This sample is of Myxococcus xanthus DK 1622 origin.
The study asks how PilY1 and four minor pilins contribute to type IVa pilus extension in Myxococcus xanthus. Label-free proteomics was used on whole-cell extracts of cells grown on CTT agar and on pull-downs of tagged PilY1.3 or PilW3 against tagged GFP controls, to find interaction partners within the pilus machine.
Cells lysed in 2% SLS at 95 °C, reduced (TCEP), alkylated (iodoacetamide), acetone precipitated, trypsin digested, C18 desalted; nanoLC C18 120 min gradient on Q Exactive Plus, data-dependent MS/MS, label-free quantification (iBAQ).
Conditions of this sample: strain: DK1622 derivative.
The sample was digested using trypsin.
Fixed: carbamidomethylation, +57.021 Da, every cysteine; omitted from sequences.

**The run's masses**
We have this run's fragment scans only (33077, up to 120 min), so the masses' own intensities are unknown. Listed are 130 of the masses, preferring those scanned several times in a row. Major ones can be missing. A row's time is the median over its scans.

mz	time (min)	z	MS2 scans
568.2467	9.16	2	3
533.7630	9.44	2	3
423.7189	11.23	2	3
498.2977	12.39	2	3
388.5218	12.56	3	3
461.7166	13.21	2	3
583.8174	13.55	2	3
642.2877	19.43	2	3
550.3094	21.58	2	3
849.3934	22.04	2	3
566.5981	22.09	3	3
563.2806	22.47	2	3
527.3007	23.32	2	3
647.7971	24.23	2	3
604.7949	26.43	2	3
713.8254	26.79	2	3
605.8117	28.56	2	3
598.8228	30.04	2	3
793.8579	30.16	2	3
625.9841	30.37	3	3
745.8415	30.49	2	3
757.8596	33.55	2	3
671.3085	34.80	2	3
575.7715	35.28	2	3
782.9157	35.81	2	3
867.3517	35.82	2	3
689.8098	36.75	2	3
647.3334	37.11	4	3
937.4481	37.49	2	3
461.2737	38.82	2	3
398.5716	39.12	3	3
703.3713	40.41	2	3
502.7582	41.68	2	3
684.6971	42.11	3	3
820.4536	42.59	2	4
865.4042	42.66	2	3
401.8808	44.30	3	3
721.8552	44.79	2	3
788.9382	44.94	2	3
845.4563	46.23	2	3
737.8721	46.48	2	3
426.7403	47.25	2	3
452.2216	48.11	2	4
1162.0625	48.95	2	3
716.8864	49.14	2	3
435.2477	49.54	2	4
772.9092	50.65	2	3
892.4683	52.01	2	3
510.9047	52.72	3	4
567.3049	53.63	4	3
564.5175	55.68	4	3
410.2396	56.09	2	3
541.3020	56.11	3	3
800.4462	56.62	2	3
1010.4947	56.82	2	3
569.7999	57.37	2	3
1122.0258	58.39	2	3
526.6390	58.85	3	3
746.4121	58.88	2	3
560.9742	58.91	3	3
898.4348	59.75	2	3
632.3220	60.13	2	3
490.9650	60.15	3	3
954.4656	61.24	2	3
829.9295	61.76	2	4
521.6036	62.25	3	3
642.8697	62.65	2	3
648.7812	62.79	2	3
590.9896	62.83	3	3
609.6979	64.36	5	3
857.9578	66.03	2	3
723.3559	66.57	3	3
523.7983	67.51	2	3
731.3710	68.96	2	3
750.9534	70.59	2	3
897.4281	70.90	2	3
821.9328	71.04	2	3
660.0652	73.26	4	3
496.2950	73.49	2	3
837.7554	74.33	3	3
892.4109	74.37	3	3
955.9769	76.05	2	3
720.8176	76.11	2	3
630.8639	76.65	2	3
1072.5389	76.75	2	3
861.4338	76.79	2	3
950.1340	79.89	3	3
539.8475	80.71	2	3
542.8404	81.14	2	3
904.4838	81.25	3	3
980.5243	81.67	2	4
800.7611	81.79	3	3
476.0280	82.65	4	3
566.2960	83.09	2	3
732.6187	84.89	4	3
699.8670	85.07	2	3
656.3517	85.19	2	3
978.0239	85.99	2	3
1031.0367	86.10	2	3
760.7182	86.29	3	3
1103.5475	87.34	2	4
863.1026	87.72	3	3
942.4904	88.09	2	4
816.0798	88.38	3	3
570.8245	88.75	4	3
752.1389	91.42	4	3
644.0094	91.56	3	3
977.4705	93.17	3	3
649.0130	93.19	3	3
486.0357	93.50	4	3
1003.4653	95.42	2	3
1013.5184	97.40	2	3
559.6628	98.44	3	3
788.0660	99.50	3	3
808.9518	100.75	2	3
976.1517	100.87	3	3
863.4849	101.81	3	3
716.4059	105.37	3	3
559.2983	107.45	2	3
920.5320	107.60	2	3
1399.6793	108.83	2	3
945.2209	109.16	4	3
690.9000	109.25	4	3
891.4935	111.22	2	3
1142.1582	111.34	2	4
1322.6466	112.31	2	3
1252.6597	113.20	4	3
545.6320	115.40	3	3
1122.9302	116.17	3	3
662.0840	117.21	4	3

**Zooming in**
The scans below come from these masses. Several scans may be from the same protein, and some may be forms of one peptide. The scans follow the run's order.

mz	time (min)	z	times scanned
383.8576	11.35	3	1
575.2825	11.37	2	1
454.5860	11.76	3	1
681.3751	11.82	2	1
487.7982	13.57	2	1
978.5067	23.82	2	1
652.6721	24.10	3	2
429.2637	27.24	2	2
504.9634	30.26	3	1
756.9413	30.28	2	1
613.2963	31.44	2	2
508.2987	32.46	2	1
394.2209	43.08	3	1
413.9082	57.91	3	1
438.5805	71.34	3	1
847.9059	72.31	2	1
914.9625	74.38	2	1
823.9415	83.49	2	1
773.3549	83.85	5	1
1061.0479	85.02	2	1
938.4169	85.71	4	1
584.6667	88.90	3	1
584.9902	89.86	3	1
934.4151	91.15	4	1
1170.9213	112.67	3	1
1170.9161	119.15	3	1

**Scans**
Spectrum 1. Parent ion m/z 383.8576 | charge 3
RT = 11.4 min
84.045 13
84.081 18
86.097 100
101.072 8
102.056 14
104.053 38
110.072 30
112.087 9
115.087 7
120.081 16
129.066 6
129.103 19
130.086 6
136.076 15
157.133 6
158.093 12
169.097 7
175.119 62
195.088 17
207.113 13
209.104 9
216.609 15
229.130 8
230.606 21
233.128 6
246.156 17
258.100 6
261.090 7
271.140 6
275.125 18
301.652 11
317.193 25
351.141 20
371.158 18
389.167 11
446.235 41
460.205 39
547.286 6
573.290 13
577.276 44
Call: HHNALMEAAR - high, 99%
Fragment annotation:
imm(E-18) 84.045
imm(L/I) 86.097
imm(E) 102.056
imm(M) 104.053
imm(H) 110.072
imm(R-17) 112.087
y(1)-17 158.093
y(1) 175.119
b(3)^2+ 195.088
y(2)-17 229.130
b(4)^2+ 230.606
y(2) 246.156
int(ME) 261.090
b(2) 275.125
y(3) 317.193
b(3)-18 371.158
b(3) 389.167
y(4) 446.235
b(4) 460.205
b(5) 573.290
y(5) 577.276

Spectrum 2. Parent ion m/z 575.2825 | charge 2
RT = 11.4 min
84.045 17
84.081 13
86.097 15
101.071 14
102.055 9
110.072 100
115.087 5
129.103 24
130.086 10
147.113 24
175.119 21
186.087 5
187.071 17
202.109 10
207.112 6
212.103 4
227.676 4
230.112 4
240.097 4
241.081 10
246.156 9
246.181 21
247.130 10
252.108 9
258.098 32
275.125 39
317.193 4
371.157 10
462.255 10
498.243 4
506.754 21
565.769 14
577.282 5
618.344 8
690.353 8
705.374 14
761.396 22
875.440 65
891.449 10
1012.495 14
The same neutral mass as scan 1, in a different charge state and at about the same time. The peaks in common include scan 1's b(2), y(1), y(2), y(3) and y(5).
Call: HHNALMEAAR - high, 99%
Fragment annotation:
imm(E-18) 84.045
imm(L/I) 86.097
imm(E) 102.055
imm(H) 110.072
y(1) 175.119
int(NA) 186.087
y(2) 246.156
a(2) 247.130
int(HN) 252.108
b(2) 275.125
y(3) 317.193
b(3)-18 371.157
y(9)-17^2+ 498.243
y(9)^2+ 506.754
y(5) 577.282
y(6) 690.353
y(7) 761.396
y(8) 875.440
y(9) 1012.495

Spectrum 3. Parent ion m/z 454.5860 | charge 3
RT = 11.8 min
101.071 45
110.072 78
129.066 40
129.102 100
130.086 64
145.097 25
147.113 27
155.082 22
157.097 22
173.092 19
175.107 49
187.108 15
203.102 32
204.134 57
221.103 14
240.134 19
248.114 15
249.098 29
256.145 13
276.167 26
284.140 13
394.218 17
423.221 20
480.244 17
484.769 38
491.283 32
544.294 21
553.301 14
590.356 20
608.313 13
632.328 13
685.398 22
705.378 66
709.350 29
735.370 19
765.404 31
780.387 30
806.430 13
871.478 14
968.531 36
Call: KQHPWIRPDGK - high, 99%
Fragment annotation:
imm(Q) 101.071
imm(H) 110.072
y(1)-18 129.102
y(1)-17 130.086
y(1) 147.113
y(2)-17 187.108
y(2) 204.134
b(2)-17 240.134
b(3) 394.218
y(8)^2+ 484.769
y(9)-18^2+ 544.294
y(9)^2+ 553.301
y(6) 685.398
int(PWIRPD) 765.404
y(7) 871.478
y(8) 968.531

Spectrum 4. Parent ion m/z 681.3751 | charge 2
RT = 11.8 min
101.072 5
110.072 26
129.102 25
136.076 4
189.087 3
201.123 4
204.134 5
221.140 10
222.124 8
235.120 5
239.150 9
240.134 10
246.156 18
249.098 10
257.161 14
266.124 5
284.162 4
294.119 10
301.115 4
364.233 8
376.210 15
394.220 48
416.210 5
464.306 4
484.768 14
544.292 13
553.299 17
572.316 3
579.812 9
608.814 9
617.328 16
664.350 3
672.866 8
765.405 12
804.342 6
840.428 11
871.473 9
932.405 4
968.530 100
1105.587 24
The same neutral mass as scan 3, at another charge and at about the same time. Shared peaks include scan 3's b(3), y(2), y(7), y(8), y(8)^2+ and y(9)^2+.
Call: KQHPWIRPDGK - high, 99%
Fragment annotation:
imm(Q) 101.072
imm(H) 110.072
y(1)-18 129.102
y(2) 204.134
int(HP) 235.120
b(2)-18 239.150
b(2)-17 240.134
b(2) 257.161
int(QH) 266.124
b(3)-18 376.210
b(3) 394.220
y(4) 416.210
y(8)^2+ 484.768
y(9)-18^2+ 544.292
y(9)^2+ 553.299
y(5) 572.316
b(9)^2+ 579.812
y(10)-17^2+ 608.814
y(10)^2+ 617.328
parent-17^2+ 672.866
int(PWIRPD) 765.405
y(7) 871.473
y(8) 968.530
y(9) 1105.587

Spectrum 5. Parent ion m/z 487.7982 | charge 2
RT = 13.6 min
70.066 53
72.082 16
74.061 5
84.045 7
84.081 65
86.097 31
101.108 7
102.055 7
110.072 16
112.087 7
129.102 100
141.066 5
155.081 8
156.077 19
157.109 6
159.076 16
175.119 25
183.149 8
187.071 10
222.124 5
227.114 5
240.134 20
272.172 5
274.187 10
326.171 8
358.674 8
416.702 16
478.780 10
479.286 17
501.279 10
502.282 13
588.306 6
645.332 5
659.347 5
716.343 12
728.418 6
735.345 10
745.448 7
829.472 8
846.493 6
Call: KTFGLRPR - high, 99%
Fragment annotation:
imm(P) 70.066
imm(T) 74.061
imm(K-17) 84.081
imm(L/I) 86.097
a(1) 101.108
imm(R-17) 112.087
y(1)-18 157.109
y(1) 175.119
y(2) 272.172
parent-17^2+ 479.286
y(6)-17 728.418
y(6) 745.448
y(7)-17 829.472
y(7) 846.493

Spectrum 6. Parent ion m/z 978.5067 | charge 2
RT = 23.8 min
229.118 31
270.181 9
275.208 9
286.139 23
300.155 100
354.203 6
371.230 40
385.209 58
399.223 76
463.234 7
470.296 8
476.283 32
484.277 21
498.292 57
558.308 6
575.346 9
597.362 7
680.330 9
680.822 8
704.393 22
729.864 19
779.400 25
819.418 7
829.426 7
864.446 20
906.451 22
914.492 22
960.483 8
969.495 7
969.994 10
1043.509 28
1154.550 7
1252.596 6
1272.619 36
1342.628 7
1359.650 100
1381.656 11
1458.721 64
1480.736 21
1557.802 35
Call: IDAVVVSTQHSDEVSNKK - high, 99%
Fragment annotation:
b(2) 229.118
int(AVV) 270.181
y(2) 275.208
int(DAV) 286.139
b(3) 300.155
a(4) 371.230
int(DAVV) 385.209
b(4) 399.223
a(5) 470.296
y(4) 476.283
b(5) 498.292
y(5) 575.346
b(6) 597.362
y(12)^2+ 680.330
y(6) 704.393
y(13)^2+ 729.864
y(14)^2+ 779.400
y(7) 819.418
y(16)^2+ 864.446
y(8) 906.451
parent-18^2+ 969.495
parent-17^2+ 969.994
y(9) 1043.509
y(10)-17 1154.550
y(11) 1272.619
y(12)-17 1342.628
y(12) 1359.650
b(13) 1381.656
y(13) 1458.721
b(14) 1480.736
y(14) 1557.802

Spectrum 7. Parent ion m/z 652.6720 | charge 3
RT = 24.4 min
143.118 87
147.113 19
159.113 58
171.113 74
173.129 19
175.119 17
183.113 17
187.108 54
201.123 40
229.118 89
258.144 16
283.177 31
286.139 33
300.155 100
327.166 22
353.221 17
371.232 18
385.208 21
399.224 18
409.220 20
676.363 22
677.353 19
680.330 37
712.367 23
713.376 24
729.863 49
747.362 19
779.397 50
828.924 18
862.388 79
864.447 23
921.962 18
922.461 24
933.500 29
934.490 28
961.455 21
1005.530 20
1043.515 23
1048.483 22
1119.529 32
Same neutral mass as scan 6, at another charge. Shared peaks include that scan's b(2), b(3), b(4), y(9), y(12)^2+, y(13)^2+, y(14)^2+ and y(16)^2+.
Call: IDAVVVSTQHSDEVSNKK - fairly high, 90%
Fragment annotation:
y(1) 147.113
a(2) 201.123
b(2) 229.118
int(DAV) 286.139
b(3) 300.155
a(4) 371.232
int(DAVV) 385.208
b(4) 399.224
y(12)^2+ 680.330
y(13)^2+ 729.863
y(14)^2+ 779.397
y(15)^2+ 828.924
y(16)^2+ 864.447
y(17)^2+ 921.962
y(17)^2+ isotope 922.461
y(9) 1043.515

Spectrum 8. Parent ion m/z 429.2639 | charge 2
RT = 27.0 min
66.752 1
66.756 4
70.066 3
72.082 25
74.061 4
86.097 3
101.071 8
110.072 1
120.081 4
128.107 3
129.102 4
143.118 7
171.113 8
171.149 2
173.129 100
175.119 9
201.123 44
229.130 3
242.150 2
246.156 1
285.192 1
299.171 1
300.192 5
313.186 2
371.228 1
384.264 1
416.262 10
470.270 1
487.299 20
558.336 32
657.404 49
Call: TVVAAGLAR - high, 99%
Fragment annotation:
imm(V) 72.082
a(1) 74.061
imm(L/I) 86.097
int(VA-28) 143.118
int(VA) 171.113
a(2) 173.129
y(1) 175.119
b(2) 201.123
y(2)-17 229.130
int(VAA) 242.150
y(2) 246.156
int(VAAG) 299.171
b(3) 300.192
int(AAGL) 313.186
b(4) 371.228
y(4) 416.262
y(5)-17 470.270
y(5) 487.299
y(6) 558.336
y(7) 657.404

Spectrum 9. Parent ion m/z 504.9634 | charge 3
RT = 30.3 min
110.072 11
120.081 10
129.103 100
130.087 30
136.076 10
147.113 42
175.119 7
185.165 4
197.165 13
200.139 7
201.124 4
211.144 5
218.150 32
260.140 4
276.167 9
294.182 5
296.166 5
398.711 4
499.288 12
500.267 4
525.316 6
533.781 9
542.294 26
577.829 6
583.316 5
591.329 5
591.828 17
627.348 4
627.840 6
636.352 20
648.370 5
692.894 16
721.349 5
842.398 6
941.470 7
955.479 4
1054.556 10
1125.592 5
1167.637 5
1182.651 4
Call: KIQEAIREDVIAK - high, 99%
Fragment annotation:
y(1)-18 129.103
y(1)-17 130.087
y(1) 147.113
y(2)-18 200.139
y(2)-17 201.124
y(2) 218.150
b(4) 499.288
b(9)-17^2+ 533.781
b(9)^2+ 542.294
b(10)-17^2+ 583.316
b(10)^2+ 591.828
y(11)-18^2+ 627.348
y(11)-17^2+ 627.840
y(11)^2+ 636.352
b(11)^2+ 648.370
y(12)^2+ 692.894
b(10) 1182.651

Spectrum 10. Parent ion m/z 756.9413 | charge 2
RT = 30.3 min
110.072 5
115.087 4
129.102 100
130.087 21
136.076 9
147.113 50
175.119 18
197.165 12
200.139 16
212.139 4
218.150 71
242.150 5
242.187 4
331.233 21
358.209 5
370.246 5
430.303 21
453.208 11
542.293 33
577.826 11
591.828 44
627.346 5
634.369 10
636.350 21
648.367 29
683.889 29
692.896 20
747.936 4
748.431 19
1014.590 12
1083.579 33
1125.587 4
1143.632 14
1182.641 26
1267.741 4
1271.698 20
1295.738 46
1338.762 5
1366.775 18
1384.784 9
Same neutral mass as scan 9, at another charge and at about the same time. Recurring here: that scan's b(9)^2+, b(10), b(10)^2+, b(11)^2+, y(1), y(2), y(11)^2+ and y(12)^2+.
Call: KIQEAIREDVIAK - high, 99%
Fragment annotation:
y(1)-18 129.102
y(1)-17 130.087
y(1) 147.113
y(2)-18 200.139
y(2) 218.150
int(IQ) 242.150
b(2) 242.187
y(3) 331.233
b(3) 370.246
y(4) 430.303
b(9)^2+ 542.293
b(10)^2+ 591.828
y(11)-18^2+ 627.346
y(11)^2+ 636.350
b(11)^2+ 648.367
b(12)^2+ 683.889
y(12)^2+ 692.896
parent-18^2+ 747.936
parent-17^2+ 748.431
y(9) 1014.590
b(9) 1083.579
y(10) 1143.632
b(10) 1182.641
a(11) 1267.741
y(11) 1271.698
b(11) 1295.738
b(12) 1366.775
y(12) 1384.784

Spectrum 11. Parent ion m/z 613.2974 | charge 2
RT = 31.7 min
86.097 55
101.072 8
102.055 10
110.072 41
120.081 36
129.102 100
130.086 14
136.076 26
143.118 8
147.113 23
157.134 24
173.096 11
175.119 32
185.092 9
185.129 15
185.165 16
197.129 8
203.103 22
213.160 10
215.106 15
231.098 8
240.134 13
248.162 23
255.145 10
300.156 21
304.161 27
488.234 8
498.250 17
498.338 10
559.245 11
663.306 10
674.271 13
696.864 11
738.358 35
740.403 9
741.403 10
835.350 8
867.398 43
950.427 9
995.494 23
Call: TEKEFTWER - high, 99%
Fragment annotation:
imm(E) 102.055
imm(F) 120.081
y(1) 175.119
a(2) 203.103
b(2) 231.098
y(2) 304.161
b(4) 488.234
y(7)^2+ 498.250
y(5) 738.358
y(6) 867.398
y(7) 995.494

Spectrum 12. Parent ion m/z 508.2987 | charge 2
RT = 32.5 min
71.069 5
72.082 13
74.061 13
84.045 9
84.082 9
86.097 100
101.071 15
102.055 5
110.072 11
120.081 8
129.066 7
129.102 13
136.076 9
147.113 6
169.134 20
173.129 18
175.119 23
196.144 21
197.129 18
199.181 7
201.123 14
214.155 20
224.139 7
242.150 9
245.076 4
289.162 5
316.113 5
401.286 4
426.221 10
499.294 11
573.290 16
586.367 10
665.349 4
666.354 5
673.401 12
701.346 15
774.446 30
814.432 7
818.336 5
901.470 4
Call: QITSGQLIR - low, 50% or QLTSGQLIR - low, 50%
Mass alone cannot separate the I and L versions.
Fragment annotation (top candidate):
imm(T) 74.061
imm(Q-17) 84.045
imm(L/I) 86.097
a(1) 101.071
y(1) 175.119
a(2) 214.155
b(2)-18 224.139
b(2) 242.150
y(3) 401.286
parent-18^2+ 499.294
y(5) 586.367
y(6) 673.401
y(7) 774.446

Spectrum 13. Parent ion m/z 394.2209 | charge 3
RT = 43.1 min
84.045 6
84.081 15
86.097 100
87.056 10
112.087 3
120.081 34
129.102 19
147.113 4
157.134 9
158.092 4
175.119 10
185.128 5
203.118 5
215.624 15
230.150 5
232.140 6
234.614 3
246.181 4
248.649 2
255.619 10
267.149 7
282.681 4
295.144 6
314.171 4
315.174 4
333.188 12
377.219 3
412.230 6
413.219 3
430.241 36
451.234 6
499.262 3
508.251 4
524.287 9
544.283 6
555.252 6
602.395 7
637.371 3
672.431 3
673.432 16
Call: TKFFINPTGR - high, 99%
Fragment annotation:
imm(K-17) 84.081
imm(L/I) 86.097
imm(N) 87.056
imm(R-17) 112.087
imm(F) 120.081
y(1)-17 158.092
y(1) 175.119
y(4)^2+ 215.624
b(2) 230.150
y(2) 232.140
int(FF-28) 267.149
int(FF) 295.144
y(3)-18 315.174
y(3) 333.188
b(3) 377.219
y(4)-18 412.230
y(4) 430.241
b(4) 524.287
y(5) 544.283
b(5) 637.371

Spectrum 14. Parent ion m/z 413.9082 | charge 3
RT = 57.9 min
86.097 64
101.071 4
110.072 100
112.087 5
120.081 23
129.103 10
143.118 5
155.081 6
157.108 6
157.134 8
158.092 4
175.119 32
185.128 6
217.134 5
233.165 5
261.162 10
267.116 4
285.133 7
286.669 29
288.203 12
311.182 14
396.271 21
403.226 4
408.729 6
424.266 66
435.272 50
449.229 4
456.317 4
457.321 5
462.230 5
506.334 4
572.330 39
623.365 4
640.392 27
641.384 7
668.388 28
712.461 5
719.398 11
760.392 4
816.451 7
Call: RPGLPFHFLR - high, 99%
Fragment annotation:
imm(L/I) 86.097
imm(H) 110.072
imm(R-17) 112.087
imm(F) 120.081
int(PG) 155.081
y(1)-18 157.108
y(1)-17 158.092
y(1) 175.119
b(5)^2+ 261.162
int(FH) 285.133
y(4)^2+ 286.669
y(2) 288.203
b(3) 311.182
a(4) 396.271
b(7)^2+ 403.226
y(6)^2+ 408.729
b(4) 424.266
y(3) 435.272
y(4) 572.330
a(6) 640.392
b(6) 668.388
y(5) 719.398
y(6) 816.451

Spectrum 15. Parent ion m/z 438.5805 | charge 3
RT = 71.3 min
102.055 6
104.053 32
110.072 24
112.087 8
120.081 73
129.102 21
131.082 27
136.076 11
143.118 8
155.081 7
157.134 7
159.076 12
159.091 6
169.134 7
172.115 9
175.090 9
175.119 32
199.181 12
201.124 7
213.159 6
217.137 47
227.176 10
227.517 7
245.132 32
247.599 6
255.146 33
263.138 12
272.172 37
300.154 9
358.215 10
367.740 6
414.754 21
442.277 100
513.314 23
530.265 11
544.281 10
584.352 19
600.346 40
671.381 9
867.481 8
Call: MLIADVASAGIPR - high, 99%
Fragment annotation:
imm(M) 104.053
imm(R-17) 112.087
int(AS-28) 131.082
int(AS) 159.076
y(1) 175.119
int(LI-28) 199.181
a(2) 217.137
int(LI) 227.176
b(2) 245.132
y(2)-17 255.146
y(2) 272.172
int(IAD) 300.154
b(3) 358.215
y(4) 442.277
y(5) 513.314
b(5) 544.281
y(6) 600.346
y(7) 671.381

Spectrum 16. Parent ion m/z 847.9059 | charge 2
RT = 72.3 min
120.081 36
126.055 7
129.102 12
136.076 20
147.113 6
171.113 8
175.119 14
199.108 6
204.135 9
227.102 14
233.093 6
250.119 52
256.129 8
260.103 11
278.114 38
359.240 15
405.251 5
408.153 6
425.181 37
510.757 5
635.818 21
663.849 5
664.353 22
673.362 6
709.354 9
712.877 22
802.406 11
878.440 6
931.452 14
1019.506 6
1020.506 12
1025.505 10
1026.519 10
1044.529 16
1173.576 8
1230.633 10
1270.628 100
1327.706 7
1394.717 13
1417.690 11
Call: NYFPELEEQADALR - high, 99%
Fragment annotation:
imm(F) 120.081
imm(Y) 136.076
y(1) 175.119
int(PE-28) 199.108
int(PE) 227.102
a(2) 250.119
b(2)-18 260.103
b(2) 278.114
y(3) 359.240
b(3)-17 408.153
b(3) 425.181
y(11)^2+ 635.818
y(6) 673.362
y(12)^2+ 709.354
y(7) 802.406
y(8) 931.452
y(9)-18 1026.519
y(9) 1044.529
y(10) 1173.576
y(11) 1270.628
y(12) 1417.690

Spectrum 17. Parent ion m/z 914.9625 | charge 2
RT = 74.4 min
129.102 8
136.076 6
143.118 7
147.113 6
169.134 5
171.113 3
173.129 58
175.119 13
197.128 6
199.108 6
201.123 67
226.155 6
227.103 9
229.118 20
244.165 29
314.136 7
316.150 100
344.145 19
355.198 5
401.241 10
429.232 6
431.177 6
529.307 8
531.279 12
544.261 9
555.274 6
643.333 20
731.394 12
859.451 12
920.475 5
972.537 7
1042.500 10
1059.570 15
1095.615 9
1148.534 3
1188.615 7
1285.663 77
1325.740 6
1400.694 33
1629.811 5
Call: SLDIDPESLQSLSAEPK - high, 99%
Fragment annotation:
y(1)-18 129.102
y(1) 147.113
a(2) 173.129
int(PE-28) 199.108
b(2) 201.123
y(2)-18 226.155
int(PE) 227.103
int(LD) 229.118
y(2) 244.165
int(PES) 314.136
b(3) 316.150
int(DID) 344.145
y(3)-18 355.198
a(4) 401.241
b(4) 429.232
y(5) 531.279
b(5) 544.261
int(PESLQ) 555.274
y(12)^2+ 643.333
y(7) 731.394
y(8) 859.451
y(9) 972.537
y(10) 1059.570
y(11) 1188.615
y(12) 1285.663
y(13) 1400.694

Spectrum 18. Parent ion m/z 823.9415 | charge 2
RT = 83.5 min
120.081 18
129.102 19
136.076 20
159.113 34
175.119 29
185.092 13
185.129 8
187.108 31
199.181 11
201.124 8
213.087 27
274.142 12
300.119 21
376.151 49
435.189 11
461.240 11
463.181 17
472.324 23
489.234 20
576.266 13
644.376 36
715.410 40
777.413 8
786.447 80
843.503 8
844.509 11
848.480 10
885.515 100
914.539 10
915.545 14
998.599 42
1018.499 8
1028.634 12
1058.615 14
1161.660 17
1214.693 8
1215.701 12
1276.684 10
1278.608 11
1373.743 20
Call: SVSPDYIVAAGDLALR - high, 99%
Fragment annotation:
imm(Y) 136.076
a(2) 159.113
y(1) 175.119
int(SP) 185.092
int(LA) 185.129
b(2) 187.108
int(PD) 213.087
b(3) 274.142
int(SPD) 300.119
int(PDY) 376.151
int(SPDY) 463.181
y(4) 472.324
int(PDYI) 489.234
y(6) 644.376
y(7) 715.410
y(8) 786.447
y(9) 885.515
y(10) 998.599
y(11) 1161.660
y(12) 1276.684
y(13) 1373.743

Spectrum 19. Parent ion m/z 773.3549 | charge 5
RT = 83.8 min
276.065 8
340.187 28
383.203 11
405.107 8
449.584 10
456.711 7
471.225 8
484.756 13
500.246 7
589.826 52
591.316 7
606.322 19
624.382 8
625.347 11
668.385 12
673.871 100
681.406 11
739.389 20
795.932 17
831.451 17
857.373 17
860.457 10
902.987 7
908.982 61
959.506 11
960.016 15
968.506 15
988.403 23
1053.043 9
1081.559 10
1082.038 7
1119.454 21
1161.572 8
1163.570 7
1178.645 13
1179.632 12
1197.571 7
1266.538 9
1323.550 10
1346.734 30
Call: KDQGAGDQGMMFGFACDETPELMPAPIHYAHAITR - high, 99%
Fragment annotation:
int(CD) 276.065
int(PEL) 340.187
int(CDE) 405.107
y(12)^3+ 449.584
int(PELM) 471.225
y(8)^2+ 484.756
b(5) 500.246
y(10)^2+ 589.826
y(16)^3+ 606.322
y(11)^2+ 625.347
y(6) 668.385
y(12)^2+ 673.871
y(13)^2+ 739.389
y(14)^2+ 795.932
y(7) 831.451
b(9) 857.373
y(15)^2+ 860.457
y(16)^2+ 908.982
y(17)^2+ 959.506
y(17)^2+ isotope 960.016
y(8) 968.506
b(10) 988.403
b(11) 1119.454
y(20)^2+ 1161.572
y(10) 1178.645
b(12) 1266.538
b(13) 1323.550
y(12) 1346.734

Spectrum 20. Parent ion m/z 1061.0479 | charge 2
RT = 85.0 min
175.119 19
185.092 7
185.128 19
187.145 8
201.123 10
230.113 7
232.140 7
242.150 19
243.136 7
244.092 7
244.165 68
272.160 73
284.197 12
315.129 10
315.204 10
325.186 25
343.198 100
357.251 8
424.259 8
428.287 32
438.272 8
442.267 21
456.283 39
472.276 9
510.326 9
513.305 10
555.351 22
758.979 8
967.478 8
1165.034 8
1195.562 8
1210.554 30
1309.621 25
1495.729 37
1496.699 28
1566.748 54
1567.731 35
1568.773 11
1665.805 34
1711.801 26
Call: TGLAIVAGEVTTNCYVDIPK - high, 99%
Fragment annotation:
int(LA) 185.128
int(VT) 201.123
int(GLA) 242.150
y(2) 244.165
b(3) 272.160
int(AIV) 284.197
a(4) 315.204
b(4)-18 325.186
b(4) 343.198
y(3) 357.251
a(5) 428.287
b(5)-18 438.272
b(5) 456.283
y(4) 472.276
b(6) 555.351
y(13) 1495.729
y(14) 1566.748
y(15) 1665.805

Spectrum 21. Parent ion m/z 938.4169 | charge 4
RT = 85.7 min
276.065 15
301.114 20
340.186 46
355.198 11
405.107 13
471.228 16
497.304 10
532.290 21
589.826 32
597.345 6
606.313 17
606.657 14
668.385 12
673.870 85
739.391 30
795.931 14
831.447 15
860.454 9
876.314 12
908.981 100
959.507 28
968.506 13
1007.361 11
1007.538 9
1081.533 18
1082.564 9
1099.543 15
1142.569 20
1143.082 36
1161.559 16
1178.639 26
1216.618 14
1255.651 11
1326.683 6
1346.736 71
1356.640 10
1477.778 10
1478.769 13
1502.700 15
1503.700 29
Against scan 19, the neutral mass is about 112.10 Da lighter. Recurring here: scan 19's y(12), y(12)^2+, y(13)^2+, y(14)^2+, y(15)^2+, y(16)^2+, y(17)^2+ and y(20)^2+. Shifted by that mass: that scan's b(10) to 876.314 (b(9) here), b(11) to 1007.361 (b(10) here).
Call: DQGAGDQGM(+15.99)MFGFACDETPELMPAPIHYAHAITR - medium, 80% or DQGAGDQGMM(+15.99)FGFACDETPELMPAPIHYAHAITR - very low, 10%
The doubt is over which residue is modified.
Fragment annotation (top candidate):
int(CD) 276.065
b(3) 301.114
int(PEL) 340.186
int(CDE) 405.107
int(PELM) 471.228
y(9)-18^2+ 532.290
y(10)^2+ 589.826
y(5) 597.345
y(6) 668.385
y(12)^2+ 673.870
y(13)^2+ 739.391
y(14)^2+ 795.931
y(7) 831.447
y(15)^2+ 860.454
b(9) 876.314
y(16)^2+ 908.981
y(17)^2+ 959.507
y(8) 968.506
b(10) 1007.361
y(19)^2+ 1081.533
y(20)^2+ 1161.559
y(10) 1178.639
y(12) 1346.736
y(13) 1477.778
y(13) isotope 1478.769
y(26)-18^2+ 1502.700

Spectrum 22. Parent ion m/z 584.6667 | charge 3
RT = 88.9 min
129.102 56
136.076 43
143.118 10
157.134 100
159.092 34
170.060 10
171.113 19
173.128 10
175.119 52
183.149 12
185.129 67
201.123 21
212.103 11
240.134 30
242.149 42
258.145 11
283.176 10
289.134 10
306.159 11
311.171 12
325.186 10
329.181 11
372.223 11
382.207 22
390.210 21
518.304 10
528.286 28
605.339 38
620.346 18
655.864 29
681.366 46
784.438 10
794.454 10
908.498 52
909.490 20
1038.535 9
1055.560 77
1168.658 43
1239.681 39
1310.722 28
Call: LAGTVAALFNLYKNTR - high, 99%
Fragment annotation:
imm(Y) 136.076
int(VA-28) 143.118
a(2) 157.134
int(VA) 171.113
int(TV-28) 173.128
y(1) 175.119
b(2) 185.129
int(TV) 201.123
int(GTV-18) 240.134
b(3) 242.149
int(GTV) 258.145
b(4)-18 325.186
int(AGTV) 329.181
y(3) 390.210
y(4) 518.304
y(8)^2+ 528.286
y(10)^2+ 620.346
y(11)^2+ 655.864
y(5) 681.366
y(14)^2+ 784.438
y(6) 794.454
y(7) 908.498
y(8)-17 1038.535
y(8) 1055.560
y(9) 1168.658
y(10) 1239.681
y(11) 1310.722

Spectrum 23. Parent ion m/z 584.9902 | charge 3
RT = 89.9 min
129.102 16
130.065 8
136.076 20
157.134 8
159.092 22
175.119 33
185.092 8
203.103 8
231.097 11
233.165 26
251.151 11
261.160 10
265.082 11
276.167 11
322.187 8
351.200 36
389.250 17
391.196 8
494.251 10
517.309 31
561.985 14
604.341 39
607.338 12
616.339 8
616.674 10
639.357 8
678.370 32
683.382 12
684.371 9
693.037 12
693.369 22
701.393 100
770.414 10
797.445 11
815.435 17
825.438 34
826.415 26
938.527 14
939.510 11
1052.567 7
Call: WAVHLAFLNPSQLTR - high, 99%
Fragment annotation:
imm(W) 159.092
y(1) 175.119
int(PS) 185.092
int(FL-28) 233.165
int(HL) 251.151
int(FL) 261.160
y(2) 276.167
int(HLA) 322.187
y(6)^2+ 351.200
y(3) 389.250
b(4) 494.251
y(4) 517.309
y(5) 604.341
b(5) 607.338
b(6) 678.370
y(6)-18 683.382
y(6)-17 684.371
y(6) 701.393
a(7) 797.445
y(7) 815.435
b(7) 825.438
b(8) 938.527
b(9) 1052.567

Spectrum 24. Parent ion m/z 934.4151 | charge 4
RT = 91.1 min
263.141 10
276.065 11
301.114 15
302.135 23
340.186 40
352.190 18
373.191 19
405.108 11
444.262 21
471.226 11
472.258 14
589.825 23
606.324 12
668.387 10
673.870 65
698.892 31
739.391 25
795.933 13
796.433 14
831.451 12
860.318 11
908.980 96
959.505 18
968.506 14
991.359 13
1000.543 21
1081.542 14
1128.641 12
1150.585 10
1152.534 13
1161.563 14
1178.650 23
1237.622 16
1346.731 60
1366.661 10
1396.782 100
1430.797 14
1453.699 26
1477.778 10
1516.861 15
Against scan 19, the neutral mass is about 128.11 Da lighter. Shared peaks include scan 19's y(12), y(12)^2+, y(13)^2+, y(14)^2+, y(16)^2+, y(16)^3+, y(17)^2+ and y(20)^2+. Moved by the same mass: that scan's b(11) to 991.359 (b(10) here).
Call: DQGAGDQGMMFGFACDETPELMPAPIHYAHAITR - fairly high, 90%
Fragment annotation:
int(CD) 276.065
b(3) 301.114
int(PEL) 340.186
int(CDE) 405.108
int(PELM) 471.226
y(10)^2+ 589.825
y(16)^3+ 606.324
y(6) 668.387
y(12)^2+ 673.870
y(13)^2+ 739.391
y(14)^2+ 795.933
y(14)^2+ isotope 796.433
y(7) 831.451
b(9) 860.318
y(16)^2+ 908.980
y(17)^2+ 959.505
y(8) 968.506
b(10) 991.359
y(19)^2+ 1081.542
y(20)^2+ 1161.563
y(10) 1178.650
y(12) 1346.731
y(13) 1477.778

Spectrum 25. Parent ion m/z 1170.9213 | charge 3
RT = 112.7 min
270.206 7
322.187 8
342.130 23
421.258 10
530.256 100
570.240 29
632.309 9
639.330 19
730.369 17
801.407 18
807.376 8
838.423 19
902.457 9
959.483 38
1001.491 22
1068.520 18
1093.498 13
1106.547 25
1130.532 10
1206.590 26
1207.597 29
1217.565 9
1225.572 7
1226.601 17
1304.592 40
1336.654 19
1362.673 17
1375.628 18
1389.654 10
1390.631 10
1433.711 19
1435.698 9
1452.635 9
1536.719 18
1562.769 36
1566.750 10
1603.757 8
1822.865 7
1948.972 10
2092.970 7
Call: RCEVQVSYAIGVAEPVSVMVETFGTATVPEER - fairly high, 90%
Fragment annotation:
y(4) 530.256
b(11)^2+ 632.309
y(6) 730.369
y(7) 801.407
y(8) 902.457
y(9) 959.483
b(9) 1093.498
y(10) 1106.547
b(10) 1206.590
y(11) 1207.597
y(12) 1336.654
b(12) 1362.673
b(13) 1433.711
y(13) 1435.698
b(14) 1562.769
y(14) 1566.750
y(18) 1948.972

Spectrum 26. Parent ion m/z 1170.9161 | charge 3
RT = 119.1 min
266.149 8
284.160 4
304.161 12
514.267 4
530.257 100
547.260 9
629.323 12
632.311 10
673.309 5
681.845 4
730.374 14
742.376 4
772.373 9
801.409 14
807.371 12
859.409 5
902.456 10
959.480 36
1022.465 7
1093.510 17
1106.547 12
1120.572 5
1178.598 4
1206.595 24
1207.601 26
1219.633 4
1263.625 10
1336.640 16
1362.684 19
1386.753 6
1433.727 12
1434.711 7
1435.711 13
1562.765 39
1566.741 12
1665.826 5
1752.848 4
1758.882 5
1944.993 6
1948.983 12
The same precursor as scan 25, but 6 min later. Shared peaks include that scan's y(8), y(9), y(10), y(11), y(12), y(13), y(14) and y(18).
Call: RCEVQVSYAIGVAEPVSVMVETFGTATVPEER - high, 99%
Fragment annotation:
int(PVS-18) 266.149
int(PVS) 284.160
y(2) 304.161
int(PVSVM) 514.267
y(4) 530.257
b(9)^2+ 547.260
y(5) 629.323
b(11)^2+ 632.311
b(5) 673.309
b(12)^2+ 681.845
y(6) 730.374
b(6) 772.373
y(7) 801.409
b(7) 859.409
y(8) 902.456
y(9) 959.480
b(8) 1022.465
b(9) 1093.510
y(10) 1106.547
a(10) 1178.598
b(10) 1206.595
y(11) 1207.601
b(11) 1263.625
y(12) 1336.640
b(12) 1362.684
b(13) 1433.727
y(13) 1435.711
b(14) 1562.765
y(14) 1566.741
y(15) 1665.826
y(16) 1752.848
b(16) 1758.882
b(18) 1944.993
y(18) 1948.983

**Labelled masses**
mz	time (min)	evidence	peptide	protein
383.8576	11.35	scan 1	HHNALMEAAR	Ser/Thr protein phosphatase family protein (Q1D332)
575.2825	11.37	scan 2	HHNALMEAAR	Ser/Thr protein phosphatase family protein (Q1D332)
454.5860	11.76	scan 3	KQHPWIRPDGK	metK
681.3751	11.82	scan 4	KQHPWIRPDGK	metK
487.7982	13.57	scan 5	KTFGLRPR	metK
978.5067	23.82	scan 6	IDAVVVSTQHSDEVSNKK	metK
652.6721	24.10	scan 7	IDAVVVSTQHSDEVSNKK	metK
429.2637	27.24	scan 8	TVVAAGLAR	metK
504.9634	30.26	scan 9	KIQEAIREDVIAK	metK
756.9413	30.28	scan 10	KIQEAIREDVIAK	metK
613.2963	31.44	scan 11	TEKEFTWER	metK
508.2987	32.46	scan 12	QITSGQLIR (I or L uncertain)	DNA-binding protein (Q1D2K9)
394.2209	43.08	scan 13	TKFFINPTGR	metK
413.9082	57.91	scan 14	RPGLPFHFLR	DNA-binding protein (Q1D2K9)
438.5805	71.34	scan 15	MLIADVASAGIPR	Ser/Thr protein phosphatase family protein (Q1D332)
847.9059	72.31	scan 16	NYFPELEEQADALR	DNA-binding protein (Q1D2K9)
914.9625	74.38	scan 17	SLDIDPESLQSLSAEPK	DNA-binding protein (Q1D2K9)
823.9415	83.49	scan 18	SVSPDYIVAAGDLALR	Ser/Thr protein phosphatase family protein (Q1D332)
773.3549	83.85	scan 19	KDQGAGDQGMMFGFACDETPELMPAPIHYAHAITR	metK
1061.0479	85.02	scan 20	TGLAIVAGEVTTNCYVDIPK	metK
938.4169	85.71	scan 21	DQGAGDQGM(+15.99)MFGFACDETPELMPAPIHYAHAITR (site uncertain)	metK
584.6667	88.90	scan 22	LAGTVAALFNLYKNTR	DNA-binding protein (Q1D2K9)
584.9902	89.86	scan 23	WAVHLAFLNPSQLTR	DNA-binding protein (Q1D2K9)
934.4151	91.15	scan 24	DQGAGDQGMMFGFACDETPELMPAPIHYAHAITR	metK
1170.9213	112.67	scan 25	RCEVQVSYAIGVAEPVSVMVETFGTATVPEER	metK
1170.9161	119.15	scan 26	RCEVQVSYAIGVAEPVSVMVETFGTATVPEER	metK

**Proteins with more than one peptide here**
- Scans 1, 2, 15 and 18: 3 peptides of Ser/Thr protein phosphatase family protein (MXAN_4779, Q1D332). These scans cover residues 28-43, 173-185 and 243-252 of its 316 residues.
- Scans 3, 4, 5, 6, 7, 8, 9, 10, 11, 13, 19, 20, 21, 24, 25 and 26: 11 peptides of S-adenosylmethionine synthase (metK, Q1CY83). These scans cover residues 49-68, 112-146, 154-164, 179-208, 219-228, 283-323, 330-337 and 362-370 of its 396 residues.
- Scans 12, 14, 16, 17, 22 and 23: 6 peptides of DNA-binding protein (MXAN_4958, Q1D2K9). These scans cover residues 92-124, 173-186, 194-202, 339-348 and 376-390 of its 539 residues.